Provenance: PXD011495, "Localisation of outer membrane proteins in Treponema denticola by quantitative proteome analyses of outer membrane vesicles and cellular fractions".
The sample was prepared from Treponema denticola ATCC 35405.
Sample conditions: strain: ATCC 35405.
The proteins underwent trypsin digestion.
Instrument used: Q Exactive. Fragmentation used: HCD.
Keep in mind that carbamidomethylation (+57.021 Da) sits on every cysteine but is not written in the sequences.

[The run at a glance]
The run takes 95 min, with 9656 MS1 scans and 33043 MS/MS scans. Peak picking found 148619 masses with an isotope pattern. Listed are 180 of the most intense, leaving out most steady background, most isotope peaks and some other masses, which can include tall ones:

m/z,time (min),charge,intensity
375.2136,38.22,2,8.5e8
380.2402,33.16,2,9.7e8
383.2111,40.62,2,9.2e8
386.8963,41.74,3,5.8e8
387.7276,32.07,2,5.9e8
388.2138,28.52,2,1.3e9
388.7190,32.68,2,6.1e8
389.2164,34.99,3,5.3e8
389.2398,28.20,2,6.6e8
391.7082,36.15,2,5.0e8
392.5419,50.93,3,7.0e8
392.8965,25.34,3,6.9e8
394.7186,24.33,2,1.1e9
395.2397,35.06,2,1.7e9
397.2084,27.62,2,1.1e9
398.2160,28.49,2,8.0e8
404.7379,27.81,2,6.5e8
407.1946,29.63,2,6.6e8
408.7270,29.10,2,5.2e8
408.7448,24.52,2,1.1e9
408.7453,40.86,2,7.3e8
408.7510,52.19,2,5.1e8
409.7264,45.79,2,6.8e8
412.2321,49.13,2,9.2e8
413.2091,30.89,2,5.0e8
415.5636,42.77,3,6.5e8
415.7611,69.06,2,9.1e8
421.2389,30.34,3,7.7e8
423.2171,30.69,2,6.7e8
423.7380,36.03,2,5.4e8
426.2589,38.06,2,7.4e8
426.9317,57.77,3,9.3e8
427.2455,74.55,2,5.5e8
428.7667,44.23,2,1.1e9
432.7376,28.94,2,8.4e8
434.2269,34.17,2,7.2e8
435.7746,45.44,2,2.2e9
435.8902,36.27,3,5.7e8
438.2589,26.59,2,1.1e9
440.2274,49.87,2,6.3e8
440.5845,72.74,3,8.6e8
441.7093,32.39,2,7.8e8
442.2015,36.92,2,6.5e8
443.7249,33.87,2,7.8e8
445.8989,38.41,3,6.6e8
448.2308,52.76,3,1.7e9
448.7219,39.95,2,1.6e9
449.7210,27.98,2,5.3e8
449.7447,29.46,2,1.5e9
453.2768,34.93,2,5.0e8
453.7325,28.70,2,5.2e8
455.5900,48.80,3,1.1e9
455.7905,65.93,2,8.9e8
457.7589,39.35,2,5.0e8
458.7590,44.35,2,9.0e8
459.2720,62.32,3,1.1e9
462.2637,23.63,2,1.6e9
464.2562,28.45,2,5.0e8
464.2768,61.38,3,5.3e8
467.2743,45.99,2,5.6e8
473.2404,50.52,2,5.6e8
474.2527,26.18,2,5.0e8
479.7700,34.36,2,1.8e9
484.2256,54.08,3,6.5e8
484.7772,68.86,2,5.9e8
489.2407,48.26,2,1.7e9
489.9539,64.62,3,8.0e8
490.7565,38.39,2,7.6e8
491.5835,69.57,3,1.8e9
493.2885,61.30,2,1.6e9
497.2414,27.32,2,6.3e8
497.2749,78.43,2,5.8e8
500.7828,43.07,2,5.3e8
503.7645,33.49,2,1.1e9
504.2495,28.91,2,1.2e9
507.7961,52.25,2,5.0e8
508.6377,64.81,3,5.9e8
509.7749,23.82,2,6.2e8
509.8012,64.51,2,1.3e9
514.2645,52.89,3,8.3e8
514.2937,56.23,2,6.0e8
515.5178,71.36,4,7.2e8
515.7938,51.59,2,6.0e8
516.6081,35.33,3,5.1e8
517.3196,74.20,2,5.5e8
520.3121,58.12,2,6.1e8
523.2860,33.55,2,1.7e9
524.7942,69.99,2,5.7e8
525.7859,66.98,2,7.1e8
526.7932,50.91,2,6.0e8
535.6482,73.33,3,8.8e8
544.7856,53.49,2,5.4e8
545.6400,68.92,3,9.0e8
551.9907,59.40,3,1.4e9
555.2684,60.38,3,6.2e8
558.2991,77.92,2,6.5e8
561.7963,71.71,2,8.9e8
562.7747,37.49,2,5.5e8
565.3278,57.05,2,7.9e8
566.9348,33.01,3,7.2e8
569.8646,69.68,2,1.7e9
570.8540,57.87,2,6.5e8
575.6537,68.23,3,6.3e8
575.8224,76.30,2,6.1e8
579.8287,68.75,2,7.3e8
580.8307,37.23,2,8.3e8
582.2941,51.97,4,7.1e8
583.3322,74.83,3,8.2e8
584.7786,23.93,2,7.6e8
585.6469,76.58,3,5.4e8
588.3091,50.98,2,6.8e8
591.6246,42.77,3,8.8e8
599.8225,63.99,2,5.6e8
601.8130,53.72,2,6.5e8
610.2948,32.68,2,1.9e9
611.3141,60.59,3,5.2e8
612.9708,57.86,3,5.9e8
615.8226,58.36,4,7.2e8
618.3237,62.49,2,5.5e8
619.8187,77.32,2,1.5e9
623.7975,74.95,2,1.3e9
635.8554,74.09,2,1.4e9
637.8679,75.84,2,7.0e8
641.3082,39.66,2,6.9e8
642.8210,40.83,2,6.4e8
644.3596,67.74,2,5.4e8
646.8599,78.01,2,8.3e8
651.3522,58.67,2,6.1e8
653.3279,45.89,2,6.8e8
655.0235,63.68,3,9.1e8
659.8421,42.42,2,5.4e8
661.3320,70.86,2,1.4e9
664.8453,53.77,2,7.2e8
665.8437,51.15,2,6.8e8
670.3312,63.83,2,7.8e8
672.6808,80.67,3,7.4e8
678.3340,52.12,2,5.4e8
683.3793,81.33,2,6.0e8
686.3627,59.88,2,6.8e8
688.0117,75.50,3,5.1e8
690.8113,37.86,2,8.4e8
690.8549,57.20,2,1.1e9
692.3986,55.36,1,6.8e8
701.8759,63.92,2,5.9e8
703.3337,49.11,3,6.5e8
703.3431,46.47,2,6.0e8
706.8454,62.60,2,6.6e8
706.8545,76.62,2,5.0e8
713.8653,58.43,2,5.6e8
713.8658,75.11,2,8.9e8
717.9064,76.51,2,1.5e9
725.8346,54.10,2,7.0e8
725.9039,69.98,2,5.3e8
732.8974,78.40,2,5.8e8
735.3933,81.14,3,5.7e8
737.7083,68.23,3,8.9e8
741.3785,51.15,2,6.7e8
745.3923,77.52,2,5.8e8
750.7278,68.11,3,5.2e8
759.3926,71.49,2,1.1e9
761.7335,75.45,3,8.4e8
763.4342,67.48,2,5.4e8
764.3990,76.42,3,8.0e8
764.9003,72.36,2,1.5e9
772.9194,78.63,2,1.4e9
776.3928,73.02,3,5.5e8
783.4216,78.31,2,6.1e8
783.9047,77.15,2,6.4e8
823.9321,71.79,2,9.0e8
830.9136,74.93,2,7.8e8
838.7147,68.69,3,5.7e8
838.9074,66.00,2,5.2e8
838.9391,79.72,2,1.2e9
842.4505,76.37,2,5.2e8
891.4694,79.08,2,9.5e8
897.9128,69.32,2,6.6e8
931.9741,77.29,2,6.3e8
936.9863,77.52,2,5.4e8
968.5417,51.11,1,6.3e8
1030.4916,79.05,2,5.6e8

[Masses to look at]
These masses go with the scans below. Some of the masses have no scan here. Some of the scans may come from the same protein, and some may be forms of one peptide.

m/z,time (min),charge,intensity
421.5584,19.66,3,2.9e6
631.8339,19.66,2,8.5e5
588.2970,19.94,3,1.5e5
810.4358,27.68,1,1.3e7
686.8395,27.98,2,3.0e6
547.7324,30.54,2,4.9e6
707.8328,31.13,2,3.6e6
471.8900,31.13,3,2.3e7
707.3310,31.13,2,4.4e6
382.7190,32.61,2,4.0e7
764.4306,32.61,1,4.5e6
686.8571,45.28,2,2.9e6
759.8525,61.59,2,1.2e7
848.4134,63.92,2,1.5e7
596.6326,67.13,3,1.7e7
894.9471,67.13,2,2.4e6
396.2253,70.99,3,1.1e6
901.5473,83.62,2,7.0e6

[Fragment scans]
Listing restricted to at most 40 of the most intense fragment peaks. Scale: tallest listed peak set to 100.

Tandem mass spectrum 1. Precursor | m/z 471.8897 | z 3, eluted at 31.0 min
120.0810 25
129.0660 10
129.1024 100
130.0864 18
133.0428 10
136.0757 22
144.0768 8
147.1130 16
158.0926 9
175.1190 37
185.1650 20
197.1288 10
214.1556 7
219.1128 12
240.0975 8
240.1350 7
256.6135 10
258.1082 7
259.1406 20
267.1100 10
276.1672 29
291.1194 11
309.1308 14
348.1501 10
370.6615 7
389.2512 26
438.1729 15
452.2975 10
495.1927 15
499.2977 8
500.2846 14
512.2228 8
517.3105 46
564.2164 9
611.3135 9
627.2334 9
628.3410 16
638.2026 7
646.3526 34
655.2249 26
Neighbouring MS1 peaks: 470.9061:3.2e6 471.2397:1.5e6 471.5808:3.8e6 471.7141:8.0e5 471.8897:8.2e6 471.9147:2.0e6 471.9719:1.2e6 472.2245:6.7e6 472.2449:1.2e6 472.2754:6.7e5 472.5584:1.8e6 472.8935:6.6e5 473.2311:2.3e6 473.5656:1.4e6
What it could be:
1. GNHEGCIEQITR [high]
Annotation:
120.0810 25 unknown
129.0660 10 unknown
129.1024 100 unknown
130.0864 18 unknown
133.0428 10 Imm-C(cam)
136.0757 22 unknown
144.0768 8 a2
147.1130 16 unknown
158.0926 9 y1-NH3
175.1190 37 y1
185.1650 20 unknown
197.1288 10 unknown
214.1556 7 unknown
219.1128 12 unknown
240.0975 8 internal EQ-H2O
240.1350 7 unknown
256.6135 10 unknown
258.1082 7 internal EQ
259.1406 20 y2-NH3
267.1100 10 internal HE
276.1672 29 y2
291.1194 11 b3-H2O
309.1308 14 b3
348.1501 10 unknown
370.6615 7 unknown
389.2512 26 y3
438.1729 15 b4
452.2975 10 unknown
495.1927 15 b5
499.2977 8 y4-H2O
500.2846 14 y4-NH3
512.2228 8 unknown
517.3105 46 y4
564.2164 9 unknown
611.3135 9 unknown
627.2334 9 a6
628.3410 16 y5-H2O
638.2026 7 b6-NH3
646.3526 34 y5
655.2249 26 b6

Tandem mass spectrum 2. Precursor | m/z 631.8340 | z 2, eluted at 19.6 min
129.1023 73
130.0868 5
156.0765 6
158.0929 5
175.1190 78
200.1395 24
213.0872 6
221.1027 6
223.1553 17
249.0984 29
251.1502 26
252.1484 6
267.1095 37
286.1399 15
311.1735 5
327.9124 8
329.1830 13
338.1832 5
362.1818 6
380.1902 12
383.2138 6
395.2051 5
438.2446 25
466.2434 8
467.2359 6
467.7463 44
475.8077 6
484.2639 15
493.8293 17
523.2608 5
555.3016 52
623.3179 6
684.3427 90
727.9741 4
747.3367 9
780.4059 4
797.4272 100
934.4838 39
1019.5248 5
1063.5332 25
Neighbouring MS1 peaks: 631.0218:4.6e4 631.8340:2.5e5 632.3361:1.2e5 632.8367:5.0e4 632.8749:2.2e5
What it could be:
1. AKEHLEATAHR [high]
Annotation:
129.1023 73 unknown
130.0868 5 unknown
156.0765 6 unknown
158.0929 5 y1-NH3
175.1190 78 y1
200.1395 24 b2
213.0872 6 unknown
221.1027 6 unknown
223.1553 17 internal HL-CO
249.0984 29 internal EH-H2O
251.1502 26 internal HL
252.1484 6 unknown
267.1095 37 internal EH
286.1399 15 unknown
311.1735 5 b3-H2O
327.9124 8 unknown
329.1830 13 b3
338.1832 5 unknown
362.1818 6 internal EHL-H2O
380.1902 12 internal EHL
383.2138 6 y3
395.2051 5 internal KEH
438.2446 25 a4
466.2434 8 b4
467.2359 6 y4-NH3
467.7463 44 y8²⁺
475.8077 6 unknown
484.2639 15 y4
493.8293 17 unknown
523.2608 5 y9-H2O²⁺
555.3016 52 y5
623.3179 6 prec-NH3²⁺
684.3427 90 y6
727.9741 4 unknown
747.3367 9 unknown
780.4059 4 y7-NH3
797.4272 100 y7
934.4838 39 y8
1019.5248 5 unknown
1063.5332 25 y9

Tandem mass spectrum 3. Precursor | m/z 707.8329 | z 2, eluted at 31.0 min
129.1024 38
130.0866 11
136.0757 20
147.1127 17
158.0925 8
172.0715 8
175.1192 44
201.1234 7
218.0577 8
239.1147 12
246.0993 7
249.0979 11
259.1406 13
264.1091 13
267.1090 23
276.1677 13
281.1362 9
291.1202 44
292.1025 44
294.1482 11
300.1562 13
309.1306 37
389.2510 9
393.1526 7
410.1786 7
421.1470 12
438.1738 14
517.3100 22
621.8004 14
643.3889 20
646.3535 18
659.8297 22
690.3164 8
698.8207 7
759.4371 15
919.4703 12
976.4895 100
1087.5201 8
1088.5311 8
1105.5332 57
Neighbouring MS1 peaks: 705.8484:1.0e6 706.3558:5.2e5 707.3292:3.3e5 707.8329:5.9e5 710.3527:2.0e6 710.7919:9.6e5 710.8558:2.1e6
What it could be:
1. GNHEGCIEQITR selected as M+1 [high]
Annotation:
129.1024 38 unknown
130.0866 11 unknown
136.0757 20 unknown
147.1127 17 unknown
158.0925 8 y1-NH3
172.0715 8 b2
175.1192 44 y1
201.1234 7 unknown
218.0577 8 internal GC
239.1147 12 internal HE-CO
246.0993 7 unknown
249.0979 11 internal HE-H2O
259.1406 13 y2-NH3
264.1091 13 unknown
267.1090 23 internal HE
276.1677 13 y2
281.1362 9 a3
291.1202 44 b3-H2O
292.1025 44 b3-NH3
294.1482 11 unknown
300.1562 13 unknown
309.1306 37 b3
389.2510 9 y3
393.1526 7 unknown
410.1786 7 a4
421.1470 12 b4-NH3
438.1738 14 b4
517.3100 22 y4
621.8004 14 y10²⁺
643.3889 20 unknown
646.3535 18 y5
659.8297 22 unknown
690.3164 8 unknown
698.8207 7 prec-NH3²⁺
759.4371 15 y6
919.4703 12 y7
976.4895 100 y8
1087.5201 8 y9-H2O
1088.5311 8 y9-H2O M+1
1105.5332 57 y9

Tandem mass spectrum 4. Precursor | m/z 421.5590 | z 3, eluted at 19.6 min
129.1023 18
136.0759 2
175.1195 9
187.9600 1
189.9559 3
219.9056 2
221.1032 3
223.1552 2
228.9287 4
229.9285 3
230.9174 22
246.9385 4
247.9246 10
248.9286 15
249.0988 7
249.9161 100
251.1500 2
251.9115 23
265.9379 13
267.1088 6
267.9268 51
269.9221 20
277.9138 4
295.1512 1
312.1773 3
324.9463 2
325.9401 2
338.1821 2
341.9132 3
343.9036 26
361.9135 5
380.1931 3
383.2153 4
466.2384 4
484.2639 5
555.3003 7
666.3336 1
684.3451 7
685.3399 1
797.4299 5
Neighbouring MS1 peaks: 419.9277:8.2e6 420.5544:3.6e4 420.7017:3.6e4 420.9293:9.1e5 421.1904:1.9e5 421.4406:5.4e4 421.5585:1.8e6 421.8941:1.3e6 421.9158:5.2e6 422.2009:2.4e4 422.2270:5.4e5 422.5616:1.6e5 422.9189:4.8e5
The same neutral mass as scan 2, at another charge and at about the same time. The peaks in common include that scan's b4, y1, y3, y4, y5, y6 and y7.
What it could be:
1. AKEHLEATAHR [fairly high]
Annotation:
129.1023 18 unknown
136.0759 2 unknown
175.1195 9 y1
187.9600 1 unknown
189.9559 3 unknown
219.9056 2 unknown
221.1032 3 unknown
223.1552 2 unknown
228.9287 4 unknown
229.9285 3 unknown
230.9174 22 unknown
246.9385 4 unknown
247.9246 10 unknown
248.9286 15 unknown
249.0988 7 unknown
249.9161 100 unknown
251.1500 2 unknown
251.9115 23 unknown
265.9379 13 unknown
267.1088 6 unknown
267.9268 51 unknown
269.9221 20 unknown
277.9138 4 unknown
295.1512 1 y2-NH3
312.1773 3 y2
324.9463 2 unknown
325.9401 2 unknown
338.1821 2 unknown
341.9132 3 unknown
343.9036 26 unknown
361.9135 5 unknown
380.1931 3 unknown
383.2153 4 y3
466.2384 4 b4
484.2639 5 y4
555.3003 7 y5
666.3336 1 y6-H2O
684.3451 7 y6
685.3399 1 unknown
797.4299 5 y7

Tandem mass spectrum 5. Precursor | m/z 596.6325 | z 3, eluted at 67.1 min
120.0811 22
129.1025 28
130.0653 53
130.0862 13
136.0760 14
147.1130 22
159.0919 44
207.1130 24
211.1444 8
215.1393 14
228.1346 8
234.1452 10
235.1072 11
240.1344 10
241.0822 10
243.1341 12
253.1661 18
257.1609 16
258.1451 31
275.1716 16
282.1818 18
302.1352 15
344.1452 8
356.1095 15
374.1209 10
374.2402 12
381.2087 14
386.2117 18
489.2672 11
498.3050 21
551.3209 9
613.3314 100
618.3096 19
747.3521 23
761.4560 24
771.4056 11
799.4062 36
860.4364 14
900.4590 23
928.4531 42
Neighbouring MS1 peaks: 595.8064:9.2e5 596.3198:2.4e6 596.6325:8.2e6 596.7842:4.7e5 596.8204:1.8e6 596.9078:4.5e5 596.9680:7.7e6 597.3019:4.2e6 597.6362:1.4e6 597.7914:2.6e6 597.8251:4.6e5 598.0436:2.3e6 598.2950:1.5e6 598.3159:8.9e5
What it could be:
1. IRIDDWELEEDVQK [high]
Annotation:
120.0811 22 unknown
129.1025 28 y1-H2O
130.0653 53 unknown
130.0862 13 y1-NH3
136.0760 14 unknown
147.1130 22 y1
159.0919 44 Imm-W
207.1130 24 unknown
211.1444 8 unknown
215.1393 14 internal EL-CO
228.1346 8 internal VQ
234.1452 10 unknown
235.1072 11 unknown
240.1344 10 unknown
241.0822 10 unknown
243.1341 12 internal EL
253.1661 18 b2-NH3
257.1609 16 y2-H2O
258.1451 31 y2-NH3
275.1716 16 y2
282.1818 18 unknown
302.1352 15 unknown
344.1452 8 internal IDD
356.1095 15 internal EED-H2O
374.1209 10 internal EED
374.2402 12 y3
381.2087 14 unknown
386.2117 18 unknown
489.2672 11 y4
498.3050 21 b4
551.3209 9 unknown
613.3314 100 b5
618.3096 19 y5
747.3521 23 y6
761.4560 24 unknown
771.4056 11 unknown
799.4062 36 b6
860.4364 14 y7
900.4590 23 a7
928.4531 42 b7

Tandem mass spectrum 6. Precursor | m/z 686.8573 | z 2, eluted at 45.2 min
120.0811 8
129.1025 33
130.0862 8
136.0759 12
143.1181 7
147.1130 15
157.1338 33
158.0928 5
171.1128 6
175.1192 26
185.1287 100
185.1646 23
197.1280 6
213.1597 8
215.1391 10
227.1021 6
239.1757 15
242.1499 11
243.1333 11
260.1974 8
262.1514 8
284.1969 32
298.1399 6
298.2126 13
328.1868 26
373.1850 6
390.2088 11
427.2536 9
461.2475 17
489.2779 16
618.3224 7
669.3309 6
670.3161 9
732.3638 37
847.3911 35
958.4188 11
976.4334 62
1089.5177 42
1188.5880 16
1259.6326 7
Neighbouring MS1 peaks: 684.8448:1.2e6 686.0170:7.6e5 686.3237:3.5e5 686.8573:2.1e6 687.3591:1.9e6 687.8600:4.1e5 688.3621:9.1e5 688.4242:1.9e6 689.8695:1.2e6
What it could be:
1. IAVIEDNEVQSR [high]
Annotation:
120.0811 8 unknown
129.1025 33 unknown
130.0862 8 unknown
136.0759 12 unknown
143.1181 7 internal AV-CO
147.1130 15 unknown
157.1338 33 a2
158.0928 5 y1-NH3
171.1128 6 internal AV
175.1192 26 y1
185.1287 100 b2
185.1646 23 internal VI-CO
197.1280 6 unknown
213.1597 8 internal VI
215.1391 10 internal IE-CO
227.1021 6 unknown
239.1757 15 unknown
242.1499 11 unknown
243.1333 11 internal IE
260.1974 8 unknown
262.1514 8 y2
284.1969 32 b3
298.1399 6 unknown
298.2126 13 unknown
328.1868 26 unknown
373.1850 6 y3-NH3
390.2088 11 y3
427.2536 9 unknown
461.2475 17 unknown
489.2779 16 y4
618.3224 7 y5
669.3309 6 unknown
670.3161 9 unknown
732.3638 37 y6
847.3911 35 y7
958.4188 11 y8-H2O
976.4334 62 y8
1089.5177 42 y9
1188.5880 16 y10
1259.6326 7 y11

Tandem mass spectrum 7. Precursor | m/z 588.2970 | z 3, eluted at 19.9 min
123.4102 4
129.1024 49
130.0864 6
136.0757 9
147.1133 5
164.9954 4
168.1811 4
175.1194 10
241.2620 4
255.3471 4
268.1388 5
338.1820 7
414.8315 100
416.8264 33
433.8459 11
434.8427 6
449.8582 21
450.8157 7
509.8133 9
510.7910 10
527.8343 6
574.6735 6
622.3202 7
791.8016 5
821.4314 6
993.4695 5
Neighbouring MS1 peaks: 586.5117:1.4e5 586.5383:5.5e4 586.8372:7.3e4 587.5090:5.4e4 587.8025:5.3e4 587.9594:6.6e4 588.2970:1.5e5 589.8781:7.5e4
What it could be: no peptide assigned

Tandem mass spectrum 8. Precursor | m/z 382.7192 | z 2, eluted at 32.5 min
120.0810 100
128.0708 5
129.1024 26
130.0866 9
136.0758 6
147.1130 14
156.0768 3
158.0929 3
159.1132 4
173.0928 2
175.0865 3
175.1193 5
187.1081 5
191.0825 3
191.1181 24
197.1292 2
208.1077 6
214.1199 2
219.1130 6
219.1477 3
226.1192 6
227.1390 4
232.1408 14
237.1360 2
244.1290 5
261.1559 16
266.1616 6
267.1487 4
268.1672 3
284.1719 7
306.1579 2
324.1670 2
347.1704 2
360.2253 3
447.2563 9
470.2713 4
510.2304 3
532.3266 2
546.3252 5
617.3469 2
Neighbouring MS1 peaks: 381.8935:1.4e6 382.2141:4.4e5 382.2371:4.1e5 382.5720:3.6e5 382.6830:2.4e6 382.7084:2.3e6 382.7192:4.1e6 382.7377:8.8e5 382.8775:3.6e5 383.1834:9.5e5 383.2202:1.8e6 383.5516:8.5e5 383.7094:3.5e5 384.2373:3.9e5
What it could be:
1. AFVSVNK [high]
Annotation:
120.0810 100 Imm-F
128.0708 5 unknown
129.1024 26 y1-H2O
130.0866 9 y1-NH3
136.0758 6 unknown
147.1130 14 y1
156.0768 3 unknown
158.0929 3 unknown
159.1132 4 internal VS-CO
173.0928 2 unknown
175.0865 3 unknown
175.1193 5 unknown
187.1081 5 internal VS
191.0825 3 unknown
191.1181 24 a2
197.1292 2 unknown
208.1077 6 unknown
214.1199 2 internal VN
219.1130 6 b2
219.1477 3 unknown
226.1192 6 unknown
227.1390 4 unknown
232.1408 14 unknown
237.1360 2 unknown
244.1290 5 y2-NH3
261.1559 16 y2
266.1616 6 unknown
267.1487 4 unknown
268.1672 3 unknown
284.1719 7 unknown
306.1579 2 unknown
324.1670 2 unknown
347.1704 2 unknown
360.2253 3 y3
447.2563 9 y4
470.2713 4 unknown
510.2304 3 unknown
532.3266 2 unknown
546.3252 5 y5
617.3469 2 unknown

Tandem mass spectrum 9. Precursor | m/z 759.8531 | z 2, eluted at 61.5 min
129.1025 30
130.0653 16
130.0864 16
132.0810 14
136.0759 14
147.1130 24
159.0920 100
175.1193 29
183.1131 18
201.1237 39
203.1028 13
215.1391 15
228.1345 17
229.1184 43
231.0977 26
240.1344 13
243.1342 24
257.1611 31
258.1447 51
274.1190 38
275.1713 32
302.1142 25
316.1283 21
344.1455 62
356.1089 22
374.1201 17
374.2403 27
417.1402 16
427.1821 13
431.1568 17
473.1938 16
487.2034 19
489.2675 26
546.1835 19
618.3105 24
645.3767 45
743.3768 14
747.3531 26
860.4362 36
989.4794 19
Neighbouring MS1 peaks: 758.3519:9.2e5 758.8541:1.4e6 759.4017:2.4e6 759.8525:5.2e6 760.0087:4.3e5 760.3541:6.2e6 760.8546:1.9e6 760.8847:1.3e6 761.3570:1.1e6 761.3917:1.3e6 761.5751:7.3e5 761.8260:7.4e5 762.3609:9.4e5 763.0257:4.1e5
Against scan 5, the neutral mass is about 269.18 Da lighter. The peaks in common include that scan's y1, y2, y3, y4, y5, y6 and y7. Shifted by that mass: scan 5's b4 to 229.1184 (b2 here), b5 to 344.1455 (b3 here).
What it could be:
1. IDDWELEEDVQK [high]
Annotation:
129.1025 30 y1-H2O
130.0653 16 unknown
130.0864 16 y1-NH3
132.0810 14 unknown
136.0759 14 unknown
147.1130 24 y1
159.0920 100 Imm-W
175.1193 29 unknown
183.1131 18 unknown
201.1237 39 a2
203.1028 13 unknown
215.1391 15 internal EL-CO
228.1345 17 internal VQ
229.1184 43 b2
231.0977 26 unknown
240.1344 13 unknown
243.1342 24 internal EL
257.1611 31 y2-H2O
258.1447 51 y2-NH3
274.1190 38 internal DW-CO
275.1713 32 y2
302.1142 25 internal DW
316.1283 21 internal WE
344.1455 62 b3
356.1089 22 internal EED-H2O
374.1201 17 internal EED
374.2403 27 y3
417.1402 16 internal DDW
427.1821 13 unknown
431.1568 17 internal DWE
473.1938 16 unknown
487.2034 19 internal LEED
489.2675 26 y4
546.1835 19 internal DDWE
618.3105 24 y5
645.3767 45 unknown
743.3768 14 unknown
747.3531 26 y6
860.4362 36 y7
989.4794 19 y8

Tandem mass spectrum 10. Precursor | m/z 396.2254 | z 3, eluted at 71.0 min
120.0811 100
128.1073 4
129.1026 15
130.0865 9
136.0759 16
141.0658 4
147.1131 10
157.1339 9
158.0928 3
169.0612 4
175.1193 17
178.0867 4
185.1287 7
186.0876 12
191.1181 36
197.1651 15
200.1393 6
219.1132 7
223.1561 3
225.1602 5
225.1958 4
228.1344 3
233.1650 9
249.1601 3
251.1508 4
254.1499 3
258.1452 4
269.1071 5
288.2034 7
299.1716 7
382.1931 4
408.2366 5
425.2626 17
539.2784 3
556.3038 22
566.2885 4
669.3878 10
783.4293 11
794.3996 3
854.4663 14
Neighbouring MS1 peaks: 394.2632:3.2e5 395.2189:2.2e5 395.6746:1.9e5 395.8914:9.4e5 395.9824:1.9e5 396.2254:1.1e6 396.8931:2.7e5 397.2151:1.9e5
What it could be:
1. AFIANLMHIR selected as M+1 [high]
Annotation:
120.0811 100 Imm-F
128.1073 4 unknown
129.1026 15 unknown
130.0865 9 unknown
136.0759 16 unknown
141.0658 4 unknown
147.1131 10 unknown
157.1339 9 internal IA-CO
158.0928 3 y1-NH3
169.0612 4 unknown
175.1193 17 y1
178.0867 4 unknown
185.1287 7 internal IA
186.0876 12 internal AN
191.1181 36 a2
197.1651 15 unknown
200.1393 6 internal NL-CO
219.1132 7 b2
223.1561 3 internal HI-CO
225.1602 5 unknown
225.1958 4 unknown
228.1344 3 internal NL
233.1650 9 unknown
249.1601 3 unknown
251.1508 4 internal HI
254.1499 3 unknown
258.1452 4 unknown
269.1071 5 internal MH
288.2034 7 y2
299.1716 7 internal IAN
382.1931 4 internal LMH
408.2366 5 y3-NH3
425.2626 17 y3
539.2784 3 y4-NH3
556.3038 22 y4
566.2885 4 unknown
669.3878 10 y5
783.4293 11 y6
794.3996 3 unknown
854.4663 14 y7

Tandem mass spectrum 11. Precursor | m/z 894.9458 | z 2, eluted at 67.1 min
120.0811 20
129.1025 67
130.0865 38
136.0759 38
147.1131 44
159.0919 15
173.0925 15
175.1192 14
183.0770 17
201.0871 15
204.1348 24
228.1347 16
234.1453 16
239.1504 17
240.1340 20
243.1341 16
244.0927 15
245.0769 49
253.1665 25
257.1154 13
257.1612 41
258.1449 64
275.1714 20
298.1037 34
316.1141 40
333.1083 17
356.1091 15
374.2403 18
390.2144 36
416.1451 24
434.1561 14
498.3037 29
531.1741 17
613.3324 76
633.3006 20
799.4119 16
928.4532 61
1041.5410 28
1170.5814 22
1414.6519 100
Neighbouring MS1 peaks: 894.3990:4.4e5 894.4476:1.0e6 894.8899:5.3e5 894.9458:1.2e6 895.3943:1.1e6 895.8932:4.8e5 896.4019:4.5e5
What it could be:
1. IRIDDWELEEDVQK selected as M+1 [high]
Annotation:
120.0811 20 unknown
129.1025 67 y1-H2O
130.0865 38 y1-NH3
136.0759 38 unknown
147.1131 44 y1
159.0919 15 Imm-W
173.0925 15 unknown
175.1192 14 unknown
183.0770 17 unknown
201.0871 15 unknown
204.1348 24 unknown
228.1347 16 internal VQ
234.1453 16 unknown
239.1504 17 unknown
240.1340 20 unknown
243.1341 16 internal EL
244.0927 15 unknown
245.0769 49 internal ED
253.1665 25 b2-NH3
257.1154 13 unknown
257.1612 41 y2-H2O
258.1449 64 y2-NH3
275.1714 20 y2
298.1037 34 unknown
316.1141 40 unknown
333.1083 17 unknown
356.1091 15 unknown
374.2403 18 y3
390.2144 36 unknown
416.1451 24 unknown
434.1561 14 unknown
498.3037 29 b4
531.1741 17 unknown
613.3324 76 b5
633.3006 20 unknown
799.4119 16 b6
928.4532 61 b7
1041.5410 28 b8
1170.5814 22 b9
1414.6519 100 b11

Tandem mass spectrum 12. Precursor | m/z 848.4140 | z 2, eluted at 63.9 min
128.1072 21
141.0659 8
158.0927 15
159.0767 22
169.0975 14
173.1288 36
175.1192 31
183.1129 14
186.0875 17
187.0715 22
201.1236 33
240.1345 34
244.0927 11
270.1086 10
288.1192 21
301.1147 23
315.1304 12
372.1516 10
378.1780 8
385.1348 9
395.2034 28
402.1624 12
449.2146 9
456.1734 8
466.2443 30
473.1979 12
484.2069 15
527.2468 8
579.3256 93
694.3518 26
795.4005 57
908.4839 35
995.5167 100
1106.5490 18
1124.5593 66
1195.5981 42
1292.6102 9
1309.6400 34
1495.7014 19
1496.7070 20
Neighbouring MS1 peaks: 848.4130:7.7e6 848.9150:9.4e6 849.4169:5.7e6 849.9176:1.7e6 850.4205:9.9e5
What it could be:
1. VTGENAESLTDLAGYR [high]
Annotation:
128.1072 21 unknown
141.0659 8 internal TG-H2O
158.0927 15 y1-NH3
159.0767 22 internal TG
169.0975 14 unknown
173.1288 36 a2
175.1192 31 y1
183.1129 14 b2-H2O
186.0875 17 internal NA
187.0715 22 internal GE
201.1236 33 b2
240.1345 34 b3-H2O
244.0927 11 internal EN
270.1086 10 internal TGE-H2O
288.1192 21 internal TGE
301.1147 23 internal GEN
315.1304 12 internal ENA
372.1516 10 internal GENA
378.1780 8 y3-NH3
385.1348 9 unknown
395.2034 28 y3
402.1624 12 internal TGEN
449.2146 9 y4-NH3
456.1734 8 unknown
466.2443 30 y4
473.1979 12 unknown
484.2069 15 b5-NH3
527.2468 8 unknown
579.3256 93 y5
694.3518 26 y6
795.4005 57 y7
908.4839 35 y8
995.5167 100 y9
1106.5490 18 y10-H2O
1124.5593 66 y10
1195.5981 42 y11
1292.6102 9 y12-NH3
1309.6400 34 y12
1495.7014 19 y14
1496.7070 20 y14 M+1

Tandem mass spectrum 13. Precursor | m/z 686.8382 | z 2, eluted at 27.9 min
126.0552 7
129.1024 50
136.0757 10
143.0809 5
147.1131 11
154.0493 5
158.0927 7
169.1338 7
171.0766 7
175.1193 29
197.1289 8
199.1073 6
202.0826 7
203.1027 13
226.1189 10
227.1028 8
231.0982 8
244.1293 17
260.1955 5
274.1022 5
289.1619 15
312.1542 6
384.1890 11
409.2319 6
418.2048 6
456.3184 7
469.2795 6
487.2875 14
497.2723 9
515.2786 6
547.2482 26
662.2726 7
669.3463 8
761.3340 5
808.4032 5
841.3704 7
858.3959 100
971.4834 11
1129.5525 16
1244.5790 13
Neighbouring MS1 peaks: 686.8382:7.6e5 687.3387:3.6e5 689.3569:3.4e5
What it could be:
1. KDGTIPVDEENR [high]
Annotation:
126.0552 7 unknown
129.1024 50 unknown
136.0757 10 unknown
143.0809 5 unknown
147.1131 11 unknown
154.0493 5 unknown
158.0927 7 y1-NH3
169.1338 7 internal PV-CO
171.0766 7 unknown
175.1193 29 y1
197.1289 8 internal PV
199.1073 6 unknown
202.0826 7 unknown
203.1027 13 unknown
226.1189 10 b2-H2O
227.1028 8 b2-NH3
231.0982 8 unknown
244.1293 17 b2
260.1955 5 unknown
274.1022 5 internal DGT
289.1619 15 y2
312.1542 6 internal PVD
384.1890 11 b4-H2O
409.2319 6 unknown
418.2048 6 y3
456.3184 7 unknown
469.2795 6 unknown
487.2875 14 a5
497.2723 9 b5-H2O
515.2786 6 b5
547.2482 26 y4
662.2726 7 y5
669.3463 8 unknown
761.3340 5 y6
808.4032 5 unknown
841.3704 7 y7-NH3
858.3959 100 y7
971.4834 11 y8
1129.5525 16 y10
1244.5790 13 y11

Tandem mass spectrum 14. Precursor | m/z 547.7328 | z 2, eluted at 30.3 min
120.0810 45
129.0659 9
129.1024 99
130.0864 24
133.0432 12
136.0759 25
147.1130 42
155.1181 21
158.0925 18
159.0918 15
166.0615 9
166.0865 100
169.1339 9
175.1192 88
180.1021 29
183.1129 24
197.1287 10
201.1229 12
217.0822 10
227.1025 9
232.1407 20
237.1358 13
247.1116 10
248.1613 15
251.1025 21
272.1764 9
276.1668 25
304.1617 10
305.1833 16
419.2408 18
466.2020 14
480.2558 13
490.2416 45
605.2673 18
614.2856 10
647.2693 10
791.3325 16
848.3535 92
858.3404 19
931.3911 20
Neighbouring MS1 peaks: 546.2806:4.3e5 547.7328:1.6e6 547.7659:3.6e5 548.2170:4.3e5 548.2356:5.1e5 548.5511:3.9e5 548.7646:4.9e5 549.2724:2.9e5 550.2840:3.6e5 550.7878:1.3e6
What it could be:
1. VM[Oxidation]GGEDWER [high]
Annotation:
120.0810 45 unknown
129.0659 9 unknown
129.1024 99 unknown
130.0864 24 unknown
133.0432 12 unknown
136.0759 25 unknown
147.1130 42 unknown
155.1181 21 unknown
158.0925 18 y1-NH3
159.0918 15 Imm-W
166.0615 9 unknown
166.0865 100 unknown
169.1339 9 unknown
175.1192 88 y1
180.1021 29 unknown
183.1129 24 b2-CH4SO
197.1287 10 unknown
201.1229 12 unknown
217.0822 10 unknown
227.1025 9 unknown
232.1407 20 unknown
237.1358 13 unknown
247.1116 10 b2
248.1613 15 unknown
251.1025 21 unknown
272.1764 9 unknown
276.1668 25 unknown
304.1617 10 y2
305.1833 16 unknown
419.2408 18 unknown
466.2020 14 unknown
480.2558 13 unknown
490.2416 45 y3
605.2673 18 y4
614.2856 10 unknown
647.2693 10 unknown
791.3325 16 y6
848.3535 92 y7
858.3404 19 unknown
931.3911 20 y8-CH4SO

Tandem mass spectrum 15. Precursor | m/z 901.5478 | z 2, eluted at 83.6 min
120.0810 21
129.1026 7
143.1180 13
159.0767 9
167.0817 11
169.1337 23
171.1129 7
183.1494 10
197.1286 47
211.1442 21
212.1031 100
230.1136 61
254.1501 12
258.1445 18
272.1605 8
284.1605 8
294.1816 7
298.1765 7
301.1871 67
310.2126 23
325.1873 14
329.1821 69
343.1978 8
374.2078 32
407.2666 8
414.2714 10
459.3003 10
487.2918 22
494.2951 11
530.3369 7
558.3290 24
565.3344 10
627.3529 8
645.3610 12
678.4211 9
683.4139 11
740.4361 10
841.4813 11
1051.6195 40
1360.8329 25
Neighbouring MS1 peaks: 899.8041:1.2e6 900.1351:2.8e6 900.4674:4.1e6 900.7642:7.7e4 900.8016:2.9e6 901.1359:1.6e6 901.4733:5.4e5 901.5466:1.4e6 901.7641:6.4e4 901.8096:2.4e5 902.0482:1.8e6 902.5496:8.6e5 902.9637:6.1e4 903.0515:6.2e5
What it could be:
1. ASAVIPVIPLYLASLFK [high]
Annotation:
120.0810 21 Imm-F
129.1026 7 y1-H2O
143.1180 13 internal AV-CO
159.0767 9 b2
167.0817 11 unknown
169.1337 23 internal PV-CO
171.1129 7 internal AV
183.1494 10 internal IP-CO
197.1286 47 internal PV
211.1442 21 internal IP
212.1031 100 b3-H2O
230.1136 61 b3
254.1501 12 internal LAS-H2O
258.1445 18 internal SAV
272.1605 8 internal LAS
284.1605 8 unknown
294.1816 7 y2
298.1765 7 unknown
301.1871 67 a4
310.2126 23 internal VIP
325.1873 14 unknown
329.1821 69 b4
343.1978 8 unknown
374.2078 32 internal PLY
407.2666 8 y3
414.2714 10 unknown
459.3003 10 unknown
487.2918 22 internal IPLY
494.2951 11 y4
530.3369 7 unknown
558.3290 24 internal PLYLA
565.3344 10 y5
627.3529 8 unknown
645.3610 12 internal PLYLAS
678.4211 9 y6
683.4139 11 internal PVIPLY
740.4361 10 unknown
841.4813 11 y7
1051.6195 40 y9
1360.8329 25 y12

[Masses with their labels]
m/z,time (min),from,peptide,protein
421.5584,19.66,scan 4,AKEHLEATAHR,fabV
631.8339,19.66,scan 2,AKEHLEATAHR,fabV
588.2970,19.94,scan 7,unassigned,-
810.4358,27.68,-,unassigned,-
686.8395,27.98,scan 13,KDGTIPVDEENR,fabV
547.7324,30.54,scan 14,VM[Oxidation]GGEDWER,fabV
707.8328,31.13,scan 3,GNHEGCIEQITR selected as M+1,fabV
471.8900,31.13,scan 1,GNHEGCIEQITR,fabV
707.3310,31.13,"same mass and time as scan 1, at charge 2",GNHEGCIEQITR,fabV
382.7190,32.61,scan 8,AFVSVNK,fabV
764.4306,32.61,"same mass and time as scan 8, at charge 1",AFVSVNK,fabV
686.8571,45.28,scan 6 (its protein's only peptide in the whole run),IAVIEDNEVQSR,DNA-binding response regulator (Q73RQ2) (rests on one peptide)
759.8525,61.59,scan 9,IDDWELEEDVQK,fabV
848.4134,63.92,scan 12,VTGENAESLTDLAGYR,fabV
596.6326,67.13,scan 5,IRIDDWELEEDVQK,fabV
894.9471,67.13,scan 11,IRIDDWELEEDVQK selected as M+1,fabV
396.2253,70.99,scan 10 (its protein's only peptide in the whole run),AFIANLMHIR selected as M+1,DNA-binding response regulator (Q73RQ2) (rests on one peptide)
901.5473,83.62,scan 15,ASAVIPVIPLYLASLFK,fabV

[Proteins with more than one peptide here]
- Scans 1, 2, 3, 4, 5, 8, 9, 11, 12, 13, 14 and 15: 9 peptides of Trans-2-enoyl-CoA reductase [NADH] (fabV, Q73Q47). These scans cover residues 200-208, 248-258, 268-274, 280-296, 302-313, 322-347 and 356-371 of its 397 residues.
- Scans 6 and 10: 2 peptides of DNA-binding response regulator (TDE_0033, Q73RQ2). These scans cover residues 4-15 and 192-201 of its 239 residues.